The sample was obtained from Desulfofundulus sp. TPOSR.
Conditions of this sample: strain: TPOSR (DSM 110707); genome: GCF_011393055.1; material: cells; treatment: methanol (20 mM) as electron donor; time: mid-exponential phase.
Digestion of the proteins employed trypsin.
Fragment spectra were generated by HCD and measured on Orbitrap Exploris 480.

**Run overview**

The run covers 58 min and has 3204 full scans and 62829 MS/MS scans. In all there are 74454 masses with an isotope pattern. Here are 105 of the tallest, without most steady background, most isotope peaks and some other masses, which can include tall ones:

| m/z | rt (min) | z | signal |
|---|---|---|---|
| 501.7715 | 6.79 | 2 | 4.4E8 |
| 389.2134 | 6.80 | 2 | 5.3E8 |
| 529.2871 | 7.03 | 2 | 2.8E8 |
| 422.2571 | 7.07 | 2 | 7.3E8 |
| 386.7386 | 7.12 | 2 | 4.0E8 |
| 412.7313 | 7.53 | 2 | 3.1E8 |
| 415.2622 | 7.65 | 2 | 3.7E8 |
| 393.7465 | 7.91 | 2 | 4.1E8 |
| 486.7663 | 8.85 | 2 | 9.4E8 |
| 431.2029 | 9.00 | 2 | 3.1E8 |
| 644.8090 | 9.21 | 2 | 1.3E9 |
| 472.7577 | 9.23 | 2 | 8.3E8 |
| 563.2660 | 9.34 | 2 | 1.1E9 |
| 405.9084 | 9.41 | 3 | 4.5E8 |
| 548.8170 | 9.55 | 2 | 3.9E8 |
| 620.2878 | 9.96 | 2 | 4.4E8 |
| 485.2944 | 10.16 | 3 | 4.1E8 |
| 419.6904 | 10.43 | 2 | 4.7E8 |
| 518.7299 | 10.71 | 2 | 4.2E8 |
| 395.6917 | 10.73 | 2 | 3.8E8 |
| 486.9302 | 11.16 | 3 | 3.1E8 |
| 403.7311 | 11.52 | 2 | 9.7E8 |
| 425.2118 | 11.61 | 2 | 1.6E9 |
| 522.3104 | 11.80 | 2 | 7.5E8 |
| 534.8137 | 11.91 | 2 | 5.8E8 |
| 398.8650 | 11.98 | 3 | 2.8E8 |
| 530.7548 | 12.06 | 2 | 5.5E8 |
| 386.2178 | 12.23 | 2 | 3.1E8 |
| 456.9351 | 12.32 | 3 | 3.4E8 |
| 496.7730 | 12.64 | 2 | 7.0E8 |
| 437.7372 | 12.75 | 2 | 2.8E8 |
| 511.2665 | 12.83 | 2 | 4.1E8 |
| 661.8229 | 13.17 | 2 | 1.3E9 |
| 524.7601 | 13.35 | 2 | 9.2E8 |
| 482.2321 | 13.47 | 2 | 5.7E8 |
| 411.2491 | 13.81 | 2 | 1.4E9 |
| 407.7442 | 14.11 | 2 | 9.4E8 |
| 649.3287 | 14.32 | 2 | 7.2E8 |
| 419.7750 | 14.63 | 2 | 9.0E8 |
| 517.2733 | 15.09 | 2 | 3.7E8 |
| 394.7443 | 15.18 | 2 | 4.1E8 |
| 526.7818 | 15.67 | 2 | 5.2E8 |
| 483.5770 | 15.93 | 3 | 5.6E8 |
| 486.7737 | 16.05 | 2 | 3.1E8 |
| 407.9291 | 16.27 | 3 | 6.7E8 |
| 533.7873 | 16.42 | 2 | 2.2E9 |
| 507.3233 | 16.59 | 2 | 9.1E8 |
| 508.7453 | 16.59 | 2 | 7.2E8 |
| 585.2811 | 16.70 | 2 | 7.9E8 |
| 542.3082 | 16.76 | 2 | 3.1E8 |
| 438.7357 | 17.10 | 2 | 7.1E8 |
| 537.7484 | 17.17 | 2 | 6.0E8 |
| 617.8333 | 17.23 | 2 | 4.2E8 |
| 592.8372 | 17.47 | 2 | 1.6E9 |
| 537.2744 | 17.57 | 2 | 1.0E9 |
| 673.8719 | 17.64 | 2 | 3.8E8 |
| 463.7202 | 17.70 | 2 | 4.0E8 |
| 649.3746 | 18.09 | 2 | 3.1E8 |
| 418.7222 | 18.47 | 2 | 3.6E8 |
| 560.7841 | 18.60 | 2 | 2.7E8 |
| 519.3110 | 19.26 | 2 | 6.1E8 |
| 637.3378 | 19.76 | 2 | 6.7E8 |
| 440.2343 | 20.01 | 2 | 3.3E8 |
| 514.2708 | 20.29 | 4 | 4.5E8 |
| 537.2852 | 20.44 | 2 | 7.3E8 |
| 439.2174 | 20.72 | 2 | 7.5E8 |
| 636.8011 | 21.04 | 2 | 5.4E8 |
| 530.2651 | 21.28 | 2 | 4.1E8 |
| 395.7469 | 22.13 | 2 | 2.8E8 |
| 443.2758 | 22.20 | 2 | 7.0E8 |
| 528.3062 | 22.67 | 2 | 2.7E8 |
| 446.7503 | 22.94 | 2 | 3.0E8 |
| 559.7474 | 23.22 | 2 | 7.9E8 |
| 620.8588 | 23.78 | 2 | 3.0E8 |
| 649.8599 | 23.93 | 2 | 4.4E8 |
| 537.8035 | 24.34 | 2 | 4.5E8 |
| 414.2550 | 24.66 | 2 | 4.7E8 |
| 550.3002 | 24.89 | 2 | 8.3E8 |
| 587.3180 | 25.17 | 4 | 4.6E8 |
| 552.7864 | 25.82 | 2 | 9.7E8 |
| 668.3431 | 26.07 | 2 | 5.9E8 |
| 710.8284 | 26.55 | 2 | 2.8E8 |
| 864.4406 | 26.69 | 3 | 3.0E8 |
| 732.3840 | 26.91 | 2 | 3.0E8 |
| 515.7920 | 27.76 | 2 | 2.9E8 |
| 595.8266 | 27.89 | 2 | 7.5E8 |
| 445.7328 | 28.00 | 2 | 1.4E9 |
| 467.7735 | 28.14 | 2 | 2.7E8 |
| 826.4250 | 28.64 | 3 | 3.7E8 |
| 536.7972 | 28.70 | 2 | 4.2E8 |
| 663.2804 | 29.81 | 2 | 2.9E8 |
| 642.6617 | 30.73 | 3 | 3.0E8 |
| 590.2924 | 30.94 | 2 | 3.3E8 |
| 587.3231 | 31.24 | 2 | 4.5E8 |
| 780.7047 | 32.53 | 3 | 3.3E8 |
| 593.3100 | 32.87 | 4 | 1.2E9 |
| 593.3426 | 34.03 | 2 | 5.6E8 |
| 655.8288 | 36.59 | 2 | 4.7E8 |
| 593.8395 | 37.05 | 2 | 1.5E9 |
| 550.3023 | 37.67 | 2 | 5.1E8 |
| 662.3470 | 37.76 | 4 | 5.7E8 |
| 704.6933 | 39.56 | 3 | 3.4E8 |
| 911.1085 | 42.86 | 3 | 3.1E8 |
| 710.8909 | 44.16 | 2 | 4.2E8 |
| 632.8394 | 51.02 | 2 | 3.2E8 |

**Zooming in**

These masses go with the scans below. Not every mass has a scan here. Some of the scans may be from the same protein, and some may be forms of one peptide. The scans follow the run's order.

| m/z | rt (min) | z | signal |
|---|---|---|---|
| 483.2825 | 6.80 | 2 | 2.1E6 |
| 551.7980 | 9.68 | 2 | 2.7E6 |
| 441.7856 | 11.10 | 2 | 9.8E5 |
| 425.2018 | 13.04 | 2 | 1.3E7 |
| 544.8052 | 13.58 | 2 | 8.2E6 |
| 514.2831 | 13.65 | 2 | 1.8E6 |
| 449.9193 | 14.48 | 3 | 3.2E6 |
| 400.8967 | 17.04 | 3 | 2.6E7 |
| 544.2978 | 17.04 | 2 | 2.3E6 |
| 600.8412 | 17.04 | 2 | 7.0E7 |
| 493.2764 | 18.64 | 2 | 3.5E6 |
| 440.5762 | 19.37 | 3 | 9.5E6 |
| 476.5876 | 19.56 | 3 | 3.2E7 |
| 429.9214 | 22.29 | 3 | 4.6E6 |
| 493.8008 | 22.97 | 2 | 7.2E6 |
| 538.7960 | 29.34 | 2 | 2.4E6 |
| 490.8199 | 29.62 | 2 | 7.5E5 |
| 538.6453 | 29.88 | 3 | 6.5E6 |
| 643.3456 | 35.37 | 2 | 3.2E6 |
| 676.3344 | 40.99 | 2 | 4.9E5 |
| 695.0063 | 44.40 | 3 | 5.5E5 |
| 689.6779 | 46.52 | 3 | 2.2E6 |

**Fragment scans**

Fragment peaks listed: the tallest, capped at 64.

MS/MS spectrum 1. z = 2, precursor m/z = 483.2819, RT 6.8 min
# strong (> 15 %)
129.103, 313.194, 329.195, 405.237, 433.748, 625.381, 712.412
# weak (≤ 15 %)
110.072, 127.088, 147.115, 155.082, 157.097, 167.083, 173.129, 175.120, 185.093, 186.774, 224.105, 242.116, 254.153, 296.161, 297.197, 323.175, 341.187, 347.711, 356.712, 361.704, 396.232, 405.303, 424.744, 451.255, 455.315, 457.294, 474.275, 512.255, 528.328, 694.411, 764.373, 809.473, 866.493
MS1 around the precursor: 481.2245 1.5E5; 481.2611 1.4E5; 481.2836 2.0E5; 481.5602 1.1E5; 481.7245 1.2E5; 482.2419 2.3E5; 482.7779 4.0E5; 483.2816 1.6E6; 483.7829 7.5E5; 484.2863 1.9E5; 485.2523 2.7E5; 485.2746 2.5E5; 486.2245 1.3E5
Peptide: VGPSPAKPGR
Confidence in the match: 0.99
Protein: Fumarate hydratase subunit beta (SAMN02745219_00423, A0A1M6BK65, Desulfofundulus thermosubterraneus)
Fragment assignments:
mz,ion
175.120,y1 +R
329.195,y3 +PG
457.294,y4 +K
528.328,y5 +A
625.381,y6 +P
313.194,y6^2+
712.412,y7 +S
356.712,y7^2+
809.473,y8 +P
405.237,y8^2+
866.493,y9 +G
433.748,y9^2+
157.097,b2 +VG
254.153,b3 +P
341.187,b4 +S
396.232,b9^2+
694.411,y7-18
347.711,y7-18^2+
424.744,y9-18^2+
323.175,b4-18
129.103,a2
474.275,parent-18^2+
127.088,internal GP-28
155.082,internal GP
167.083,internal PS-18
185.093,internal PS
224.105,internal GPS-18
242.116,internal GPS
297.197,internal PAK

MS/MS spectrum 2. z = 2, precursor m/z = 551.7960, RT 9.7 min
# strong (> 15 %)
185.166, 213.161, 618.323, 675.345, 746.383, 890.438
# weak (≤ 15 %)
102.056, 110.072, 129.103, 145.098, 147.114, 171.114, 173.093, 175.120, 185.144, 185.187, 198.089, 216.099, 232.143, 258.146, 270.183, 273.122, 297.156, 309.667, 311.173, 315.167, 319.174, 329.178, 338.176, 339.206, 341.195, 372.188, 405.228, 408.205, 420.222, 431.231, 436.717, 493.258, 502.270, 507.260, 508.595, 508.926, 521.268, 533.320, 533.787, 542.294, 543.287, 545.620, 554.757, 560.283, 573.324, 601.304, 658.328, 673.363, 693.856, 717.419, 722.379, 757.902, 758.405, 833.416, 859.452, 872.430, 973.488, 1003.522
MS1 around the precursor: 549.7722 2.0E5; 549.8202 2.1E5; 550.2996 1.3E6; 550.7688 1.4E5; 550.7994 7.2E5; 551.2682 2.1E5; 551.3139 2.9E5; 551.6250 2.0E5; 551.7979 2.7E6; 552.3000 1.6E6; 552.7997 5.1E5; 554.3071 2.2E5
Peptide: VIGSAGPTTSGR
Confidence in the match: 0.90
Protein: Fumarate hydratase subunit beta (SAMN02745219_00423, A0A1M6BK65, Desulfofundulus thermosubterraneus)
Fragment assignments:
mz,ion
175.120,y1 +R
232.143,y2 +G
319.174,y3 +S
420.222,y4 +T
521.268,y5 +T
618.323,y6 +P
309.667,y6^2+
675.345,y7 +G
338.176,y7^2+
746.383,y8 +A
833.416,y9 +S
890.438,y10 +G
1003.522,y11 +I
502.270,y11^2+
213.161,b2 +VI
270.183,b3 +G
408.205,y9-18^2+
872.430,y10-18
436.717,y10-18^2+
493.258,y11-18^2+
339.206,b4-18
185.166,a2
543.287,parent-17^2+
171.114,internal IG
198.089,internal GSA-18
216.099,internal GSA
258.146,internal IGS
273.122,internal GSAG

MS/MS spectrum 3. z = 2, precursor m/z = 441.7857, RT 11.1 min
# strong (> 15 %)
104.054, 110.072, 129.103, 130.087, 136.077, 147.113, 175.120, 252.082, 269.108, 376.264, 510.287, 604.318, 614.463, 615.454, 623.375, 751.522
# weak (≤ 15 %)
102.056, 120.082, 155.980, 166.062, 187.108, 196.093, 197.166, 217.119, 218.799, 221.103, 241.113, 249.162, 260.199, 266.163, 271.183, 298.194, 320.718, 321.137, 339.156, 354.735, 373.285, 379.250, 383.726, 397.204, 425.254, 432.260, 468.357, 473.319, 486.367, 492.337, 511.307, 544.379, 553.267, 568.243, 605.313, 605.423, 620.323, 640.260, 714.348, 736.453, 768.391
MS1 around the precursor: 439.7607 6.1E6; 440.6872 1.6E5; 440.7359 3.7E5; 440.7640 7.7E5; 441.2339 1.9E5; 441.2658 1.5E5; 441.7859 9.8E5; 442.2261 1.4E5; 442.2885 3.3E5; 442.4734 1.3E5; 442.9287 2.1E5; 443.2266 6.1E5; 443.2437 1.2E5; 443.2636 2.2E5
Peptide: MHKLLLK
Confidence in the match: 0.99
Protein: Dihydroorotase (pyrC, A0A1M6BSX6, Desulfofundulus thermosubterraneus)
Fragment assignments:
mz,ion
147.113,y1 +K
260.199,y2 +L
373.285,y3 +L
486.367,y4 +L
614.463,y5 +K
751.522,y6 +H
376.264,y6^2+
269.108,b2 +MH
397.204,b3 +K
510.287,b4 +L
623.375,b5 +L
736.453,b6 +L
129.103,y1-18
130.087,y1-17
468.357,y4-18
241.113,a2
266.163,internal HK
379.250,internal HKL
104.054,immonium M
110.072,immonium H

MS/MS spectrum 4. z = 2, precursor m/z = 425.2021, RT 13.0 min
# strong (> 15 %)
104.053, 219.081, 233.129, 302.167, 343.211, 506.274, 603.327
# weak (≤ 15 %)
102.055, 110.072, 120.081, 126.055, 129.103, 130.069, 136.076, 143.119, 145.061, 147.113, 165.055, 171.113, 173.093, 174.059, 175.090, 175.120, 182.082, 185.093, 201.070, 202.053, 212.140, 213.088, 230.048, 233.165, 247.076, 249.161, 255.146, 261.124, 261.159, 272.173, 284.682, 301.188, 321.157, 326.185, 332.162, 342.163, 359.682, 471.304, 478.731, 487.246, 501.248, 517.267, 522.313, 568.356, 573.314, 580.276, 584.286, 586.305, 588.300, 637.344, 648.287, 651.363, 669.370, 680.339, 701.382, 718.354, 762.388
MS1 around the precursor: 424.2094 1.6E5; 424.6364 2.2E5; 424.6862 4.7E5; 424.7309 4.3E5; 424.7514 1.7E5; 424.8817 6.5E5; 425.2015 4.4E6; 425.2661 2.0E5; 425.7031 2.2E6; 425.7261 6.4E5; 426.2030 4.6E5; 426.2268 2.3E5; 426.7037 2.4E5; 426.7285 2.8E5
Peptide: MDPYAPR
Confidence in the match: 0.95
Protein: Fumarate hydratase subunit beta (SAMN02745219_00423, A0A1M6BK65, Desulfofundulus thermosubterraneus)
Fragment assignments:
mz,ion
175.120,y1 +R
272.173,y2 +P
343.211,y3 +A
506.274,y4 +Y
603.327,y5 +P
302.167,y5^2+
718.354,y6 +D
359.682,y6^2+
247.076,b2 +MD
255.146,y2-17
326.185,y3-17
586.305,y5-17
219.081,a2
185.093,internal DP-28
213.088,internal DP
233.129,internal PY-28
261.124,internal PY
332.162,internal PYA
104.053,immonium M
136.076,immonium Y

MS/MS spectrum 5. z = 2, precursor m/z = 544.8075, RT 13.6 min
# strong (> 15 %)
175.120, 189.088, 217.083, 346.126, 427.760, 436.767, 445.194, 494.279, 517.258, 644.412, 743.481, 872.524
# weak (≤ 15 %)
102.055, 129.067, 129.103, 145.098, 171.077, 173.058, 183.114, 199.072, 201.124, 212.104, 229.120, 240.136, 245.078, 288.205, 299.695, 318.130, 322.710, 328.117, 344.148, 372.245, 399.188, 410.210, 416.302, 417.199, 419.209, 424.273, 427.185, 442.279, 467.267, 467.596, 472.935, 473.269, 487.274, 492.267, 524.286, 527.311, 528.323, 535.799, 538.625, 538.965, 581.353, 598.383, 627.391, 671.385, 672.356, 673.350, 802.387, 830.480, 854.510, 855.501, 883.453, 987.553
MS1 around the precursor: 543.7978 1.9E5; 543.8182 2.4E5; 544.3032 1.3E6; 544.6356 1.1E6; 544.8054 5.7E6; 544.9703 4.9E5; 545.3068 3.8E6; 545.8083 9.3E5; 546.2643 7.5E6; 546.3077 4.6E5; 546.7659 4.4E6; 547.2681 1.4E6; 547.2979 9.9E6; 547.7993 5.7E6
Peptide: TDEVVEKLR
Confidence in the match: 0.90
Protein: Fumarate hydratase subunit beta (SAMN02745219_00423, A0A1M6BK65, Desulfofundulus thermosubterraneus)
Fragment assignments:
mz,ion
175.120,y1 +R
288.205,y2 +L
416.302,y3 +K
644.412,y5 +VE
322.710,y5^2+
743.481,y6 +V
372.245,y6^2+
872.524,y7 +E
436.767,y7^2+
987.553,y8 +D
494.279,y8^2+
217.083,b2 +TD
346.126,b3 +E
445.194,b4 +V
627.391,y5-17
854.510,y7-18
855.501,y7-17
427.760,y7-18^2+
199.072,b2-18
328.117,b3-18
427.185,b4-18
189.088,a2
318.130,a3
417.199,a4
535.799,parent-18^2+
201.124,internal EV-28
229.120,internal EV
245.078,internal DE
344.148,internal DEV
102.055,immonium E

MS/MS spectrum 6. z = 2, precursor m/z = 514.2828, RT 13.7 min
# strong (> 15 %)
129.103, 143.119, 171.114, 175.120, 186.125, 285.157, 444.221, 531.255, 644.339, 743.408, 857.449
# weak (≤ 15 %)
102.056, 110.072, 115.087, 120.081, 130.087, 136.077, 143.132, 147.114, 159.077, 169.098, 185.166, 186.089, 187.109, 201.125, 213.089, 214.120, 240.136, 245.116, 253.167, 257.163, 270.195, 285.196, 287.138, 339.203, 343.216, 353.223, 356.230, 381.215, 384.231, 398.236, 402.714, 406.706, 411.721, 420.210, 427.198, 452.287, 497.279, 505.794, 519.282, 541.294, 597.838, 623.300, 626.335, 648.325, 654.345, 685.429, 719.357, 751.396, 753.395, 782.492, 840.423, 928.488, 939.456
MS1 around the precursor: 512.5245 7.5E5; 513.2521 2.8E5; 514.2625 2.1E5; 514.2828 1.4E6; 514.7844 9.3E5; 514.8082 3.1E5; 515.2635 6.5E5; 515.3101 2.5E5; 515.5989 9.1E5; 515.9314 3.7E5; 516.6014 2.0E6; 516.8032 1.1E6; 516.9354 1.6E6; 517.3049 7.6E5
Peptide: VANVISPGDR
Confidence in the match: 0.99
Protein: Aspartate aminotransferase (SAMN02745219_03141, A0A1M6LFM0, Desulfofundulus thermosubterraneus)
Fragment assignments:
mz,ion
175.120,y1 +R
444.221,y4 +PGD
531.255,y5 +S
644.339,y6 +I
743.408,y7 +V
857.449,y8 +N
928.488,y9 +A
171.114,b2 +VA
285.157,b3 +N
427.198,y4-17
626.335,y6-18
840.423,y8-17
143.119,a2
257.163,a3
186.089,internal AN
186.125,internal NV-28
201.125,internal IS
214.120,internal NV

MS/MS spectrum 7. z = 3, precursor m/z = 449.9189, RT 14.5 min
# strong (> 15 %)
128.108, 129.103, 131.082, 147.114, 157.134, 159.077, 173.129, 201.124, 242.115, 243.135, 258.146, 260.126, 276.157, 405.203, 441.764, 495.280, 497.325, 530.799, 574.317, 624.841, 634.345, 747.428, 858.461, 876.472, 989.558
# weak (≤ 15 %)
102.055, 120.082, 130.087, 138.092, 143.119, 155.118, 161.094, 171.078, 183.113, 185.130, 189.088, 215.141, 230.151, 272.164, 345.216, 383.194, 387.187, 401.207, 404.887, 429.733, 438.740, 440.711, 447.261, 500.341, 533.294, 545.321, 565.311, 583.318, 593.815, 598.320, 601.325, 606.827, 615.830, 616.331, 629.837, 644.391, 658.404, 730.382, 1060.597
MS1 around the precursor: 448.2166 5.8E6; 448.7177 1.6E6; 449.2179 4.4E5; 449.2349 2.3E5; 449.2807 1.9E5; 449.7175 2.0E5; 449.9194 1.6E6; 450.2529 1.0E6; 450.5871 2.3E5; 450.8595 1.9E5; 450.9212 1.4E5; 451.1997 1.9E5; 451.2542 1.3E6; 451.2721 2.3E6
Peptide: VTSAIELTKEEK
Confidence in the match: 0.99
Protein: ATP synthase subunit delta (atpH, A0A1M6HNW3, Desulfofundulus thermosubterraneus)
Fragment assignments:
mz,ion
147.114,y1 +K
276.157,y2 +E
405.203,y3 +E
533.294,y4 +K
634.345,y5 +T
747.428,y6 +L
876.472,y7 +E
438.740,y7^2+
989.558,y8 +I
495.280,y8^2+
1060.597,y9 +A
530.799,y9^2+
574.317,y10^2+ +S
624.841,y11^2+ +T
201.124,b2 +VT
601.325,b6
129.103,y1-18
130.087,y1-17
258.146,y2-18
387.187,y3-18
616.331,y5-18
858.461,y7-18
429.733,y7-18^2+
565.311,y10-18^2+
615.830,y11-18^2+
183.113,b2-18
583.318,b6-18
173.129,a2
131.082,internal SA-28
157.134,internal AI-28
159.077,internal SA
161.094,internal TS-28
171.078,internal TS-18
185.130,internal AI
189.088,internal TS
215.141,internal LT
230.151,internal TK
242.115,internal TSA-18
243.135,internal IE
260.126,internal TSA
272.164,internal SAI
401.207,internal SAIE
102.055,immonium E

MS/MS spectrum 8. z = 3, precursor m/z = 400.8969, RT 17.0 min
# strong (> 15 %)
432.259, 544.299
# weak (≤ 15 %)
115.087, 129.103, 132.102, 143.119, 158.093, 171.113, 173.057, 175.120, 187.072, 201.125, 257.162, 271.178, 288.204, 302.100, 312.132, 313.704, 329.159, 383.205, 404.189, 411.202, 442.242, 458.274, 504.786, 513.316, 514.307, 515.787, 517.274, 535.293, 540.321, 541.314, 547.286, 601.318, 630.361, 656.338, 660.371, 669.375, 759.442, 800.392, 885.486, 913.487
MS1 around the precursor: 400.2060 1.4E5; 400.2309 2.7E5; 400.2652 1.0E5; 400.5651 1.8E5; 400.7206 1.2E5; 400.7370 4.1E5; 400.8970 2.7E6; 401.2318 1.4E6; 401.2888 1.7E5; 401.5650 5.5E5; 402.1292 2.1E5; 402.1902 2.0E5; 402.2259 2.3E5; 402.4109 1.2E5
Peptide: IGDRVIDGSLR
Confidence in the match: 0.99
Protein: ATP synthase subunit delta (atpH, A0A1M6HNW3, Desulfofundulus thermosubterraneus)
Fragment assignments:
mz,ion
175.120,y1 +R
288.204,y2 +L
432.259,y4 +GS
547.286,y5 +D
660.371,y6 +I
759.442,y7 +V
458.274,y8^2+ +R
515.787,y9^2+ +D
544.299,y10^2+ +G
171.113,b2 +IG
442.242,b4 +DR
541.314,b5 +V
913.487,b9
158.093,y1-17
271.178,y2-17
535.293,y10-18^2+
143.119,a2
513.316,a5
885.486,a9
173.057,internal GD
201.125,internal SL
329.159,internal GDR

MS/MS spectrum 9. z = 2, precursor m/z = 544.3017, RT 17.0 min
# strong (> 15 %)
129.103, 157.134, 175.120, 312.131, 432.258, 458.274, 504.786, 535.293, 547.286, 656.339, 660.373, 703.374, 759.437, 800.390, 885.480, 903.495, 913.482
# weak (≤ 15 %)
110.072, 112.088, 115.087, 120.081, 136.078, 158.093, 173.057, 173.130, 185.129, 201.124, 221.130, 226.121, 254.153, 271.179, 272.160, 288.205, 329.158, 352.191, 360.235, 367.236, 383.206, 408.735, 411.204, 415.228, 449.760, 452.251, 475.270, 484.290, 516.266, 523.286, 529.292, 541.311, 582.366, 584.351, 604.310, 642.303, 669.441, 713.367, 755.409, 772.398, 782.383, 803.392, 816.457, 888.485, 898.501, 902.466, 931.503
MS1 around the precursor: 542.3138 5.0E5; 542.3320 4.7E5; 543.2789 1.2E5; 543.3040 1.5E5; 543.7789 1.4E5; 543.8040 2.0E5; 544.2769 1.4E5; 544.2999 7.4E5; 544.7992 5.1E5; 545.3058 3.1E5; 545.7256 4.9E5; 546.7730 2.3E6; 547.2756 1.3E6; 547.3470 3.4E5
Compared with scan 8, this peptide measures about 113.08 Da lighter. The two peak together, so the shorter may have broken off the longer in the ion source. Shared peaks include scan 8's y1, y2, y4, y5, y6, y7 and y8^2+. Moved by the same mass: scan 8's b4 to 329.158 (b3 here), b9 to 800.390 (b8 here).
Peptide: GDRVIDGSLR
Confidence in the match: 0.99
Protein: ATP synthase subunit delta (atpH, A0A1M6HNW3, Desulfofundulus thermosubterraneus)
Fragment assignments:
mz,ion
175.120,y1 +R
288.205,y2 +L
432.258,y4 +GS
547.286,y5 +D
660.373,y6 +I
759.437,y7 +V
458.274,y8^2+ +R
173.057,b2 +GD
329.158,b3 +R
541.311,b5 +VI
656.339,b6 +D
713.367,b7 +G
800.390,b8 +S
913.482,b9 +L
158.093,y1-17
271.179,y2-17
415.228,y4-17
449.760,y8-17^2+
312.131,b3-17
411.204,b4-17
782.383,b8-18
772.398,a8
885.480,a9
535.293,parent-18^2+
173.130,internal SL-28
201.124,internal SL
484.290,internal DRVI
112.088,immonium R-17

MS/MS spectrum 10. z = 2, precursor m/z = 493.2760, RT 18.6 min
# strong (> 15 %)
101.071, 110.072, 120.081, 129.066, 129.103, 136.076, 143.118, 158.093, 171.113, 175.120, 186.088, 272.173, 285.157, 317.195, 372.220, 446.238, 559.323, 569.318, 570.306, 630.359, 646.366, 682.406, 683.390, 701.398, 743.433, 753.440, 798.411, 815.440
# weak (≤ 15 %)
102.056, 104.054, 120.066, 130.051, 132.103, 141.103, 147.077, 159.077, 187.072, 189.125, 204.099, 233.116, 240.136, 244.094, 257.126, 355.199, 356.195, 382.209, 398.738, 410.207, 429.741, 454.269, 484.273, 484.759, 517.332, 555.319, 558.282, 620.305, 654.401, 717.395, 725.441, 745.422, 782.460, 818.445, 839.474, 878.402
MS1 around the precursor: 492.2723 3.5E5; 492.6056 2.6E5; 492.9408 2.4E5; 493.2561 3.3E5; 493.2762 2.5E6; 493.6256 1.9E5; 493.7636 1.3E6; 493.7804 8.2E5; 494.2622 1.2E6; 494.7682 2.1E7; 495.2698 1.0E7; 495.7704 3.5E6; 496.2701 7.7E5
Peptide: GLNAAIEAAR
Confidence in the match: 0.99
Protein: Chemotaxis protein (GFC01_04665, A0A6N7INI5, Desulfofundulus thermobenzoicus)
Fragment assignments:
mz,ion
175.120,y1 +R
317.195,y3 +AA
446.238,y4 +E
559.323,y5 +I
630.359,y6 +A
701.398,y7 +A
815.440,y8 +N
171.113,b2 +GL
285.157,b3 +N
356.195,b4 +A
158.093,y1-17
683.390,y7-18
798.411,y8-17
410.207,b5-17
143.118,a2
484.273,parent-18^2+
484.759,parent-17^2+
186.088,internal NA
257.126,internal NAA
102.056,immonium E

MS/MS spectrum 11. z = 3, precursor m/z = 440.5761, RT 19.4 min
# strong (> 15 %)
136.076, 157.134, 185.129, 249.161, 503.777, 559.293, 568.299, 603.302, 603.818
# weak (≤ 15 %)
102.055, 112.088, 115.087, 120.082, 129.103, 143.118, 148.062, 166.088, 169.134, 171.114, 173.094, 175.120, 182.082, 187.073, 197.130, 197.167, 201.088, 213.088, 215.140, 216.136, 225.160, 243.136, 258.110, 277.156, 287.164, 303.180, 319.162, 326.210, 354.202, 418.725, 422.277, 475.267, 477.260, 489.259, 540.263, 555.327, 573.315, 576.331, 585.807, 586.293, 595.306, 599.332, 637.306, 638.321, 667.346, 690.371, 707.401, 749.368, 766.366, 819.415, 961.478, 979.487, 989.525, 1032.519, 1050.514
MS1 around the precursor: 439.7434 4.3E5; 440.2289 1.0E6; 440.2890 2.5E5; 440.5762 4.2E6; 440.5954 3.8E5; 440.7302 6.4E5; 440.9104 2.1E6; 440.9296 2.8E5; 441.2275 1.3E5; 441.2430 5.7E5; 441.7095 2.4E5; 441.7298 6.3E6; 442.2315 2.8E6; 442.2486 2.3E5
Peptide: LAEGLENVYRR
Confidence in the match: 0.99
Protein: Aspartate aminotransferase (SAMN02745219_03141, A0A1M6LFM0, Desulfofundulus thermosubterraneus)
Fragment assignments:
mz,ion
175.120,y1 +R
707.401,y5
354.202,y5^2+
418.725,y6^2+ +E
475.267,y7^2+ +L
503.777,y8^2+ +G
568.299,y9^2+ +E
603.818,y10^2+ +A
185.129,b2 +LA
477.260,y3-17
576.331,y4-17
690.371,y5-17
819.415,y6-17
989.525,y8-17
559.293,y9-18^2+
595.306,b6-18
157.134,a2
143.118,internal GL-28
171.114,internal GL
173.094,internal AE-28
187.073,internal EG
201.088,internal AE
215.140,internal LE-28
243.136,internal LE
258.110,internal AEG
102.055,immonium E
112.088,immonium R-17
136.076,immonium Y

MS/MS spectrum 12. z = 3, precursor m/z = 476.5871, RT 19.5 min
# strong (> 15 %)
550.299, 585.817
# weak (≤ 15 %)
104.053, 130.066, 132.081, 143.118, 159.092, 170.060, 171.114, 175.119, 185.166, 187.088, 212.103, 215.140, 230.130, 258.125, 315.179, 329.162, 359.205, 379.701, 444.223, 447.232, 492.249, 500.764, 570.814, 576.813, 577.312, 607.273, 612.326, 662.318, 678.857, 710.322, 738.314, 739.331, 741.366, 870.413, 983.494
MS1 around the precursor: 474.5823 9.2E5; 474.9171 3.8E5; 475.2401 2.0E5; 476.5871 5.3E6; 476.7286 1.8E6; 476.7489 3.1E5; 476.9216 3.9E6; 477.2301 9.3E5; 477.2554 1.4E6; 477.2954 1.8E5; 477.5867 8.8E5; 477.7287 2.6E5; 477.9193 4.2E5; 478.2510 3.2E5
Peptide: AWAVIEENRSPR
Confidence in the match: 0.99
Protein: Aspartate aminotransferase (SAMN02745219_03141, A0A1M6LFM0, Desulfofundulus thermosubterraneus)
Fragment assignments:
mz,ion
175.119,y1 +R
359.205,y3 +SP
315.179,y5^2+ +NR
379.701,y6^2+ +E
444.223,y7^2+ +E
500.764,y8^2+ +I
550.299,y9^2+ +V
585.817,y10^2+ +A
678.857,y11^2+ +W
258.125,b2 +AW
329.162,b3 +A
612.326,y5-17
741.366,y6-17
870.413,y7-17
983.494,y8-17
492.249,y8-17^2+
576.813,y10-18^2+
230.130,a2
143.118,internal AV-28
171.114,internal AV
159.092,immonium W
577.312,y10-18^2+ isotope

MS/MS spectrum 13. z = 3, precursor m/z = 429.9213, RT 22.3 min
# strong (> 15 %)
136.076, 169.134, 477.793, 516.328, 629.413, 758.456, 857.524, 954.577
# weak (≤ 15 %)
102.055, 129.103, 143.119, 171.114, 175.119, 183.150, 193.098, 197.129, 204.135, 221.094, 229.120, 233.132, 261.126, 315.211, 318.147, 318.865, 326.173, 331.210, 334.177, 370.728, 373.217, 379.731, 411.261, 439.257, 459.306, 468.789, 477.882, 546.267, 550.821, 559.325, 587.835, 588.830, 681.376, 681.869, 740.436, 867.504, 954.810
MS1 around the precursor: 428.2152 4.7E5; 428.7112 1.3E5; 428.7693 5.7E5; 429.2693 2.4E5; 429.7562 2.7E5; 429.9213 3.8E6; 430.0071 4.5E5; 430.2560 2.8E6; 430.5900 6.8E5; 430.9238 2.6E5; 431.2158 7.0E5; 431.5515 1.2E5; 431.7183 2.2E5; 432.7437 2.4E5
Peptide: LGYPVELGKGVR
Confidence in the match: 0.99
Protein: Aspartate aminotransferase (SAMN02745219_03141, A0A1M6LFM0, Desulfofundulus thermosubterraneus)
Fragment assignments:
mz,ion
175.119,y1 +R
331.210,y3 +GV
459.306,y4 +K
516.328,y5 +G
629.413,y6 +L
315.211,y6^2+
758.456,y7 +E
379.731,y7^2+
857.524,y8 +V
954.577,y9 +P
477.793,y9^2+
318.865,y9^3+
559.325,y10^2+ +Y
373.217,y10^3+
587.835,y11^2+ +G
171.114,b2 +LG
334.177,b3 +Y
370.728,y7-18^2+
468.789,y9-18^2+
143.119,a2
169.134,internal PV-28
193.098,internal GY-28
197.129,internal PV
221.094,internal GY
229.120,internal VE
261.126,internal YP
318.147,internal GYP
326.173,internal PVE
439.257,internal PVEL
102.055,immonium E
136.076,immonium Y

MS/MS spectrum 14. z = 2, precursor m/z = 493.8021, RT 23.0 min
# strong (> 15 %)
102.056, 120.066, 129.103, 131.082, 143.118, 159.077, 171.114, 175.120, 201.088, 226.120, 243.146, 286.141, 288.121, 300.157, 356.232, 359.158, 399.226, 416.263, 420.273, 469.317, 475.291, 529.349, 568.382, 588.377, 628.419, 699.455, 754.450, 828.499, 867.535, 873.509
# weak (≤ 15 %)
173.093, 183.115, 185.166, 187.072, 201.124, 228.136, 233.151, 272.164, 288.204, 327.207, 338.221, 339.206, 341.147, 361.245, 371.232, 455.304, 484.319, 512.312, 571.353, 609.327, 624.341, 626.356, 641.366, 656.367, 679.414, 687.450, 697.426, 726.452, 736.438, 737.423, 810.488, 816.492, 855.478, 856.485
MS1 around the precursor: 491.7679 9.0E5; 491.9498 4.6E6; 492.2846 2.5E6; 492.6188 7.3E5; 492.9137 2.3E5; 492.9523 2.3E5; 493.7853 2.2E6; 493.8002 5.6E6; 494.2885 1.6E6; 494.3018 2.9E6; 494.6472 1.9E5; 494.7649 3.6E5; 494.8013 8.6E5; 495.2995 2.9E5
Peptide: LGEVLNKIT
Confidence in the match: 0.99
Protein: ATP synthase subunit delta (atpH, A0A1M6HNW3, Desulfofundulus thermosubterraneus)
Fragment assignments:
mz,ion
120.066,y1 +T
233.151,y2 +I
361.245,y3 +K
475.291,y4 +N
588.377,y5 +L
687.450,y6 +V
816.492,y7 +E
873.509,y8 +G
171.114,b2 +LG
300.157,b3 +E
399.226,b4 +V
512.312,b5 +L
626.356,b6 +N
754.450,b7 +K
867.535,b8 +I
102.056,y1-18
571.353,y5-17
856.485,y8-17
609.327,b6-17
736.438,b7-18
737.423,b7-17
143.118,a2
272.164,a3
371.232,a4
484.319,a5
726.452,a7
286.141,internal GEV
327.207,internal VLN
356.232,internal LNK
469.317,internal LNKI

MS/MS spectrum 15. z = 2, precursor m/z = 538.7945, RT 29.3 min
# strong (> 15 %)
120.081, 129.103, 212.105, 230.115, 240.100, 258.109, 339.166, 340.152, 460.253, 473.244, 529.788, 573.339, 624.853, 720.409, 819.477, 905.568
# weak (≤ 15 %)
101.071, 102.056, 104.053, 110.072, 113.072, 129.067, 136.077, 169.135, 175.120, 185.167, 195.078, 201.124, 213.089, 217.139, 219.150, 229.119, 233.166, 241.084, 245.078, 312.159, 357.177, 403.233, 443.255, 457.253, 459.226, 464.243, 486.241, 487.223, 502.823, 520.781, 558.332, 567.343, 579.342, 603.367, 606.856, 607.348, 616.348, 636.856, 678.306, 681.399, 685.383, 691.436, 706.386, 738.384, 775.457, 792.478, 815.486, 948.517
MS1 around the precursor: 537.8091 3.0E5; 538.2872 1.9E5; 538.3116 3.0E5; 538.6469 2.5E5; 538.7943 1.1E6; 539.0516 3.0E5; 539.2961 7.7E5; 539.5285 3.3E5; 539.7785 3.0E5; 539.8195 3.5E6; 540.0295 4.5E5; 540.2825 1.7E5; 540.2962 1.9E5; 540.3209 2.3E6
Peptide: QEVFLGRDL
Confidence in the match: 0.99
Protein: Aspartate aminotransferase (SAMN02745219_03141, A0A1M6LFM0, Desulfofundulus thermosubterraneus)
Fragment assignments:
mz,ion
403.233,y3 +RDL
460.253,y4 +G
573.339,y5 +L
720.409,y6 +F
819.477,y7 +V
948.517,y8 +E
258.109,b2 +QE
357.177,b3 +V
473.244,b8^2+
229.119,y2-18
240.100,b2-18
241.084,b2-17
339.166,b3-18
340.152,b3-17
486.241,b4-18
487.223,b4-17
464.243,b8-18^2+
101.071,a1
230.115,a2
529.788,parent-18^2+
102.056,immonium E
120.081,immonium F

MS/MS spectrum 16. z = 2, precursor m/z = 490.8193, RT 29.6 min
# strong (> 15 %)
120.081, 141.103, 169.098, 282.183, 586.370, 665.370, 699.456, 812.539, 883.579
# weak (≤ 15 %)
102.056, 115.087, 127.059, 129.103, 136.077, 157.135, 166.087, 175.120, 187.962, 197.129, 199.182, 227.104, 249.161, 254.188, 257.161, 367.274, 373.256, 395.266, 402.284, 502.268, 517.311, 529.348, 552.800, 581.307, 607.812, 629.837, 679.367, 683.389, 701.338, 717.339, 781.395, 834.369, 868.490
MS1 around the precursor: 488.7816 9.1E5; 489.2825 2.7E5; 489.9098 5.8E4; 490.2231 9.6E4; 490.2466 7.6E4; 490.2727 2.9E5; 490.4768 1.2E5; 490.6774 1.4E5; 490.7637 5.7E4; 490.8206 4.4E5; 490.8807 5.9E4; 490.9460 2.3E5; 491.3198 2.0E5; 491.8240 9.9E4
Peptide: PALIGGVVVR
Confidence in the match: 0.95
Could also be: PALLGGVVVR (prob. 0.05)
The I/L forms fit the peaks equally well.
Protein: ATP synthase subunit delta (atpH, A0A1M6HNW3, Desulfofundulus thermosubterraneus)
Fragment assignments, taking the likeliest candidate:
mz,ion
175.120,y1 +R
373.256,y3 +VV
529.348,y5 +GV
586.370,y6 +G
699.456,y7 +I
812.539,y8 +L
883.579,y9 +A
169.098,b2 +PA
282.183,b3 +L
395.266,b4 +I
257.161,y2-17
141.103,a2
254.188,a3
367.274,a4

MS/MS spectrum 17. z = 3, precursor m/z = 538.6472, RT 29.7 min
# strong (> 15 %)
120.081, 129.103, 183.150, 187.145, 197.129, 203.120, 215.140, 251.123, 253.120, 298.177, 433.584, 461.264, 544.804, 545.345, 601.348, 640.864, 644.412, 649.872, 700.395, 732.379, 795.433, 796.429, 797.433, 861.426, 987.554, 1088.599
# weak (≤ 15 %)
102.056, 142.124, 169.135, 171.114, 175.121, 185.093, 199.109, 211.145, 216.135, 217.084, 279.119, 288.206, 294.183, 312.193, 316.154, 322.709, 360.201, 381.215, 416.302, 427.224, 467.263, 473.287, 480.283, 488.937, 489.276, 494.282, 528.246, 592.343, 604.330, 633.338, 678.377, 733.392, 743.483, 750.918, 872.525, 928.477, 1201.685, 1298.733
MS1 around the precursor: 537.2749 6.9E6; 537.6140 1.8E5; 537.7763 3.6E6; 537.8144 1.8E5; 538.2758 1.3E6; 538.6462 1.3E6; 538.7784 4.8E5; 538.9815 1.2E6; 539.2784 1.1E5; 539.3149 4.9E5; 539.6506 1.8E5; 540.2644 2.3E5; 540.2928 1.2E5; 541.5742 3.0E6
Compared with scan 5, the neutral mass is about 525.32 Da heavier. Recurring here: scan 5's y2, y3, y5, y5^2+, y6, y7, y8 and y8^2+.
Peptide: LTTPLTDEVVEKLR
Confidence in the match: 0.99
Protein: Fumarate hydratase subunit beta (SAMN02745219_00423, A0A1M6BK65, Desulfofundulus thermosubterraneus)
Fragment assignments:
mz,ion
175.121,y1 +R
288.206,y2 +L
416.302,y3 +K
545.345,y4 +E
644.412,y5 +V
322.709,y5^2+
743.483,y6 +V
872.525,y7 +E
987.554,y8 +D
494.282,y8^2+
1088.599,y9 +T
544.804,y9^2+
1201.685,y10 +L
601.348,y10^2+
1298.733,y11 +P
649.872,y11^2+
433.584,y11^3+
700.395,y12^2+ +T
467.263,y12^3+
750.918,y13^2+ +T
215.140,b2 +LT
592.343,y10-18^2+
640.864,y11-18^2+
197.129,b2-18
298.177,b3-18
187.145,a2
171.114,internal TP-28
183.150,internal PL-28
199.109,internal TP
211.145,internal PL
217.084,internal TD
294.183,internal TPL-18
312.193,internal TPL
427.224,internal PLTD
102.056,immonium E

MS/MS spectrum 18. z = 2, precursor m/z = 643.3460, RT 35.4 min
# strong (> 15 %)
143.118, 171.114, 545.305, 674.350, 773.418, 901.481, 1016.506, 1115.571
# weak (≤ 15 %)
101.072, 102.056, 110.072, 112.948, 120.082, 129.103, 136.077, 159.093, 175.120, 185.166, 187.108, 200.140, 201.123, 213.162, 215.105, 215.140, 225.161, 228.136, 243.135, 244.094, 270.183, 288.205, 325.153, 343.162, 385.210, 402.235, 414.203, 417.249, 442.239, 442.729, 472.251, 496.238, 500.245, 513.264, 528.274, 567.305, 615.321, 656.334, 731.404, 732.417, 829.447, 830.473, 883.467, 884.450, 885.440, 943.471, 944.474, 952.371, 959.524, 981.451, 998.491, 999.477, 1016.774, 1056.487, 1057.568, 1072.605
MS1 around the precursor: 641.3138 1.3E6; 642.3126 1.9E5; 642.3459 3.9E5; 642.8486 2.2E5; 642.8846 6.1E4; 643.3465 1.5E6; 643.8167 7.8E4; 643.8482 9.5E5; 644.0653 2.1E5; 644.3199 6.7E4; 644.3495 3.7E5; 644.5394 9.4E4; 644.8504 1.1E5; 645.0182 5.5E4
Peptide: GLVDQVEQELR
Confidence in the match: 0.99
Protein: ATP synthase subunit delta (atpH, A0A1M6HNW3, Desulfofundulus thermosubterraneus)
Fragment assignments:
mz,ion
175.120,y1 +R
288.205,y2 +L
417.249,y3 +E
545.305,y4 +Q
674.350,y5 +E
773.418,y6 +V
901.481,y7 +Q
1016.506,y8 +D
1115.571,y9 +V
171.114,b2 +GL
270.183,b3 +V
385.210,b4 +D
513.264,b5 +Q
998.491,b9
528.274,y4-17
656.334,y5-18
883.467,y7-18
884.450,y7-17
442.239,y7-18^2+
442.729,y7-17^2+
999.477,y8-17
500.245,y8-17^2+
496.238,b5-17
981.451,b9-17
143.118,a2
185.166,internal LV-28
187.108,internal VD-28
200.140,internal QV-28
213.162,internal LV
215.105,internal VD
215.140,internal EL-28
228.136,internal QV
243.135,internal EL
244.094,internal DQ
343.162,internal VDQ
101.072,immonium Q
102.056,immonium E

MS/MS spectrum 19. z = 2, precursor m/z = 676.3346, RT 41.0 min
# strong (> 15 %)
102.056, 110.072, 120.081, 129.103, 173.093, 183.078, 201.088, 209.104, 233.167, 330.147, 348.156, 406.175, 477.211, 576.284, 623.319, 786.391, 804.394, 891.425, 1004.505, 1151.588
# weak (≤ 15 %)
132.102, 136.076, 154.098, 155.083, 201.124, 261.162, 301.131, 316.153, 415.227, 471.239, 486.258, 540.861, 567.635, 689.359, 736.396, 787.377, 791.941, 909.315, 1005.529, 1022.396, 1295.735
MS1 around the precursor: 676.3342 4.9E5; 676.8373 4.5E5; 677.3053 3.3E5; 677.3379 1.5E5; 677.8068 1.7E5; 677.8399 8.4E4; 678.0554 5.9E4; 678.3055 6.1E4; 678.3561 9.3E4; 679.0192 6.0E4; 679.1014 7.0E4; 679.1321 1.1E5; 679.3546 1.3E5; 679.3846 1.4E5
Peptide: EAFLSDIVAHYS
Confidence in the match: 0.99
Protein: ATP synthase subunit delta (atpH, A0A1M6HNW3, Desulfofundulus thermosubterraneus)
Fragment assignments:
mz,ion
406.175,y3 +HYS
477.211,y4 +A
576.284,y5 +V
689.359,y6 +I
804.394,y7 +D
891.425,y8 +S
1004.505,y9 +L
1151.588,y10 +F
201.088,b2 +EA
348.156,b3 +F
786.391,y7-18
183.078,b2-18
330.147,b3-18
102.056,a1
173.093,a2
201.124,internal LS
209.104,internal AH
233.167,internal FL-28
261.162,internal FL
301.131,internal HY
316.153,internal LSD
471.239,internal VAHY
110.072,immonium H
120.081,immonium F
136.076,immonium Y

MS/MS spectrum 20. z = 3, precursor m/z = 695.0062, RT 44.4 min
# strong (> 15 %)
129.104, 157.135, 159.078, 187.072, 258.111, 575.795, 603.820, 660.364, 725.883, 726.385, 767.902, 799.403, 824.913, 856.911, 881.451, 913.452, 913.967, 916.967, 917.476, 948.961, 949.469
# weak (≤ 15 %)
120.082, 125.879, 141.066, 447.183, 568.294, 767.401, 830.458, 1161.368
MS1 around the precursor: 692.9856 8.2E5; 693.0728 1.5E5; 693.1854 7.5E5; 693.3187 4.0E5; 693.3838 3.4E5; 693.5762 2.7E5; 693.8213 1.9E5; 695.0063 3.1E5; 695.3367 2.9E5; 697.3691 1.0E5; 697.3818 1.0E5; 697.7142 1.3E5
Against scan 11, this peptide measures about 763.29 Da heavier. The peaks in common include that scan's y9^2+ and y10^2+. Moved by the same mass, divided by the ion's charge: that scan's y7^2+ to 856.911 (y14^2+ here).
Peptide: DAALDM[Oxidation]MLAEGLENVYRR
Confidence in the match: 0.85
Protein: Aspartate aminotransferase (SAMN02745219_03141, A0A1M6LFM0, Desulfofundulus thermosubterraneus)
Fragment assignments:
mz,ion
568.294,y9^2+
603.820,y10^2+ +A
660.364,y11^2+ +L
725.883,y12^2+ +M
799.403,y13^2+ +M[Oxidation]
856.911,y14^2+ +D
913.452,y15^2+ +L
948.961,y16^2+ +A
187.072,b2 +DA
258.111,b3 +A
767.401,y13-64^2+
824.913,y14-64^2+
881.451,y15-64^2+
159.078,a2
726.385,y12^2+ isotope
949.469,y16^2+ isotope

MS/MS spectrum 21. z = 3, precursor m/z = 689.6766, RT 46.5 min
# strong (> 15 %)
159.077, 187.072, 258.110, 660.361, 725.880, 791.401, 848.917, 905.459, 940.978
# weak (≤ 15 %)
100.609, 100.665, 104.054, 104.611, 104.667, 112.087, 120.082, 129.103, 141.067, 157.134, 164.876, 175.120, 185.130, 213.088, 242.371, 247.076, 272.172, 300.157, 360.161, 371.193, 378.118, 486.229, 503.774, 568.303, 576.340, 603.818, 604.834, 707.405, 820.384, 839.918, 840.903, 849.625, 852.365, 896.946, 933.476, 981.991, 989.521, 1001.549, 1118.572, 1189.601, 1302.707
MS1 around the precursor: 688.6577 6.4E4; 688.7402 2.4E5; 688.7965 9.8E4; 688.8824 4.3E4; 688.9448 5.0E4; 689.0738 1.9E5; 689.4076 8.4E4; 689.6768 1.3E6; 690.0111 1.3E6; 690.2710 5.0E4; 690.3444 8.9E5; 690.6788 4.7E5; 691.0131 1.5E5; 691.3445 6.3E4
Compared with scan 20, the neutral mass is about 15.99 Da lighter. Shared peaks include scan 20's b2, b3, y9^2+, y10^2+, y11^2+ and y12^2+. Moved by the same mass, divided by the ion's charge: scan 20's y13^2+ to 791.401, y14^2+ to 848.917, y15^2+ to 905.459, y16^2+ to 940.978.
Peptide: DAALDMMLAEGLENVYRR
Confidence in the match: 0.99
Protein: Aspartate aminotransferase (SAMN02745219_03141, A0A1M6LFM0, Desulfofundulus thermosubterraneus)
Fragment assignments:
mz,ion
175.120,y1 +R
707.405,y5
503.774,y8^2+ +GLE
568.303,y9^2+ +E
603.818,y10^2+ +A
660.361,y11^2+ +L
725.880,y12^2+ +M
791.401,y13^2+ +M
848.917,y14^2+ +D
905.459,y15^2+ +L
940.978,y16^2+ +A
187.072,b2 +DA
258.110,b3 +A
371.193,b4 +L
989.521,y8-17
1118.572,y9-17
1189.601,y10-17
839.918,y14-18^2+
896.946,y15-17^2+
159.077,a2
157.134,internal AL-28
185.130,internal AL
247.076,internal DM
300.157,internal ALD
360.161,internal LDM
378.118,internal DMM
104.054,immonium M
112.087,immonium R-17

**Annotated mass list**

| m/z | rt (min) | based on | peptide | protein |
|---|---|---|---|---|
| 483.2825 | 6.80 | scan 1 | VGPSPAKPGR | Fumarate hydratase subunit beta (A0A1M6BK65) |
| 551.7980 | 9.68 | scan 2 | VIGSAGPTTSGR | Fumarate hydratase subunit beta (A0A1M6BK65) |
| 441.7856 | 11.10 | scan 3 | MHKLLLK | pyrC |
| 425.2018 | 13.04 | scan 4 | MDPYAPR | Fumarate hydratase subunit beta (A0A1M6BK65) |
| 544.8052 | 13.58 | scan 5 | TDEVVEKLR | Fumarate hydratase subunit beta (A0A1M6BK65) |
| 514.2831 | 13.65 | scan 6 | VANVISPGDR | Aspartate aminotransferase (A0A1M6LFM0) |
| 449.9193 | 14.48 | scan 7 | VTSAIELTKEEK | atpH |
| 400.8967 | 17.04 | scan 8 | IGDRVIDGSLR | atpH |
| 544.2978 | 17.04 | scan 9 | GDRVIDGSLR | atpH |
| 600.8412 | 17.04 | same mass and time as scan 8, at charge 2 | IGDRVIDGSLR | atpH |
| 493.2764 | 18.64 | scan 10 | GLNAAIEAAR | Chemotaxis protein (A0A6N7INI5) |
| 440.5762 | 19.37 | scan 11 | LAEGLENVYRR | Aspartate aminotransferase (A0A1M6LFM0) |
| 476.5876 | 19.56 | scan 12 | AWAVIEENRSPR | Aspartate aminotransferase (A0A1M6LFM0) |
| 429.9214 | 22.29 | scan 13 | LGYPVELGKGVR | Aspartate aminotransferase (A0A1M6LFM0) |
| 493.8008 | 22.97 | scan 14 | LGEVLNKIT | atpH |
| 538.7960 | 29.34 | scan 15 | QEVFLGRDL | Aspartate aminotransferase (A0A1M6LFM0) |
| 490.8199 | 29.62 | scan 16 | PALIGGVVVR | atpH |
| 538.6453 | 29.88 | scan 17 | LTTPLTDEVVEKLR | Fumarate hydratase subunit beta (A0A1M6BK65) |
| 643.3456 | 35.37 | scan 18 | GLVDQVEQELR | atpH |
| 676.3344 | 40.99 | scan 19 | EAFLSDIVAHYS | atpH |
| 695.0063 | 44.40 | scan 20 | DAALDM[Oxidation]MLAEGLENVYRR | Aspartate aminotransferase (A0A1M6LFM0) |
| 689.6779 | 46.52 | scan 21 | DAALDMMLAEGLENVYRR | Aspartate aminotransferase (A0A1M6LFM0) |

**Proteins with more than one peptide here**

- Scans 1, 2, 4, 5 and 17: 5 peptides of Fumarate hydratase subunit beta (SAMN02745219_00423, A0A1M6BK65, Desulfofundulus thermosubterraneus). These scans cover residues 6-19 and 63-91 of its 184 residues.
- Scans 6, 11, 12, 13, 15, 20 and 21: 6 peptides of Aspartate aminotransferase (SAMN02745219_03141, A0A1M6LFM0, Desulfofundulus thermosubterraneus). These scans cover residues 71-80, 208-219, 249-266, 361-372 and 375-383 of its 383 residues.
- Scans 7, 8, 9, 14, 16, 18 and 19: 7 peptides of ATP synthase subunit delta (atpH, A0A1M6HNW3, Desulfofundulus thermosubterraneus). These scans cover residues 22-32, 87-98, 112-123, 126-134 and 146-166 of its 180 residues.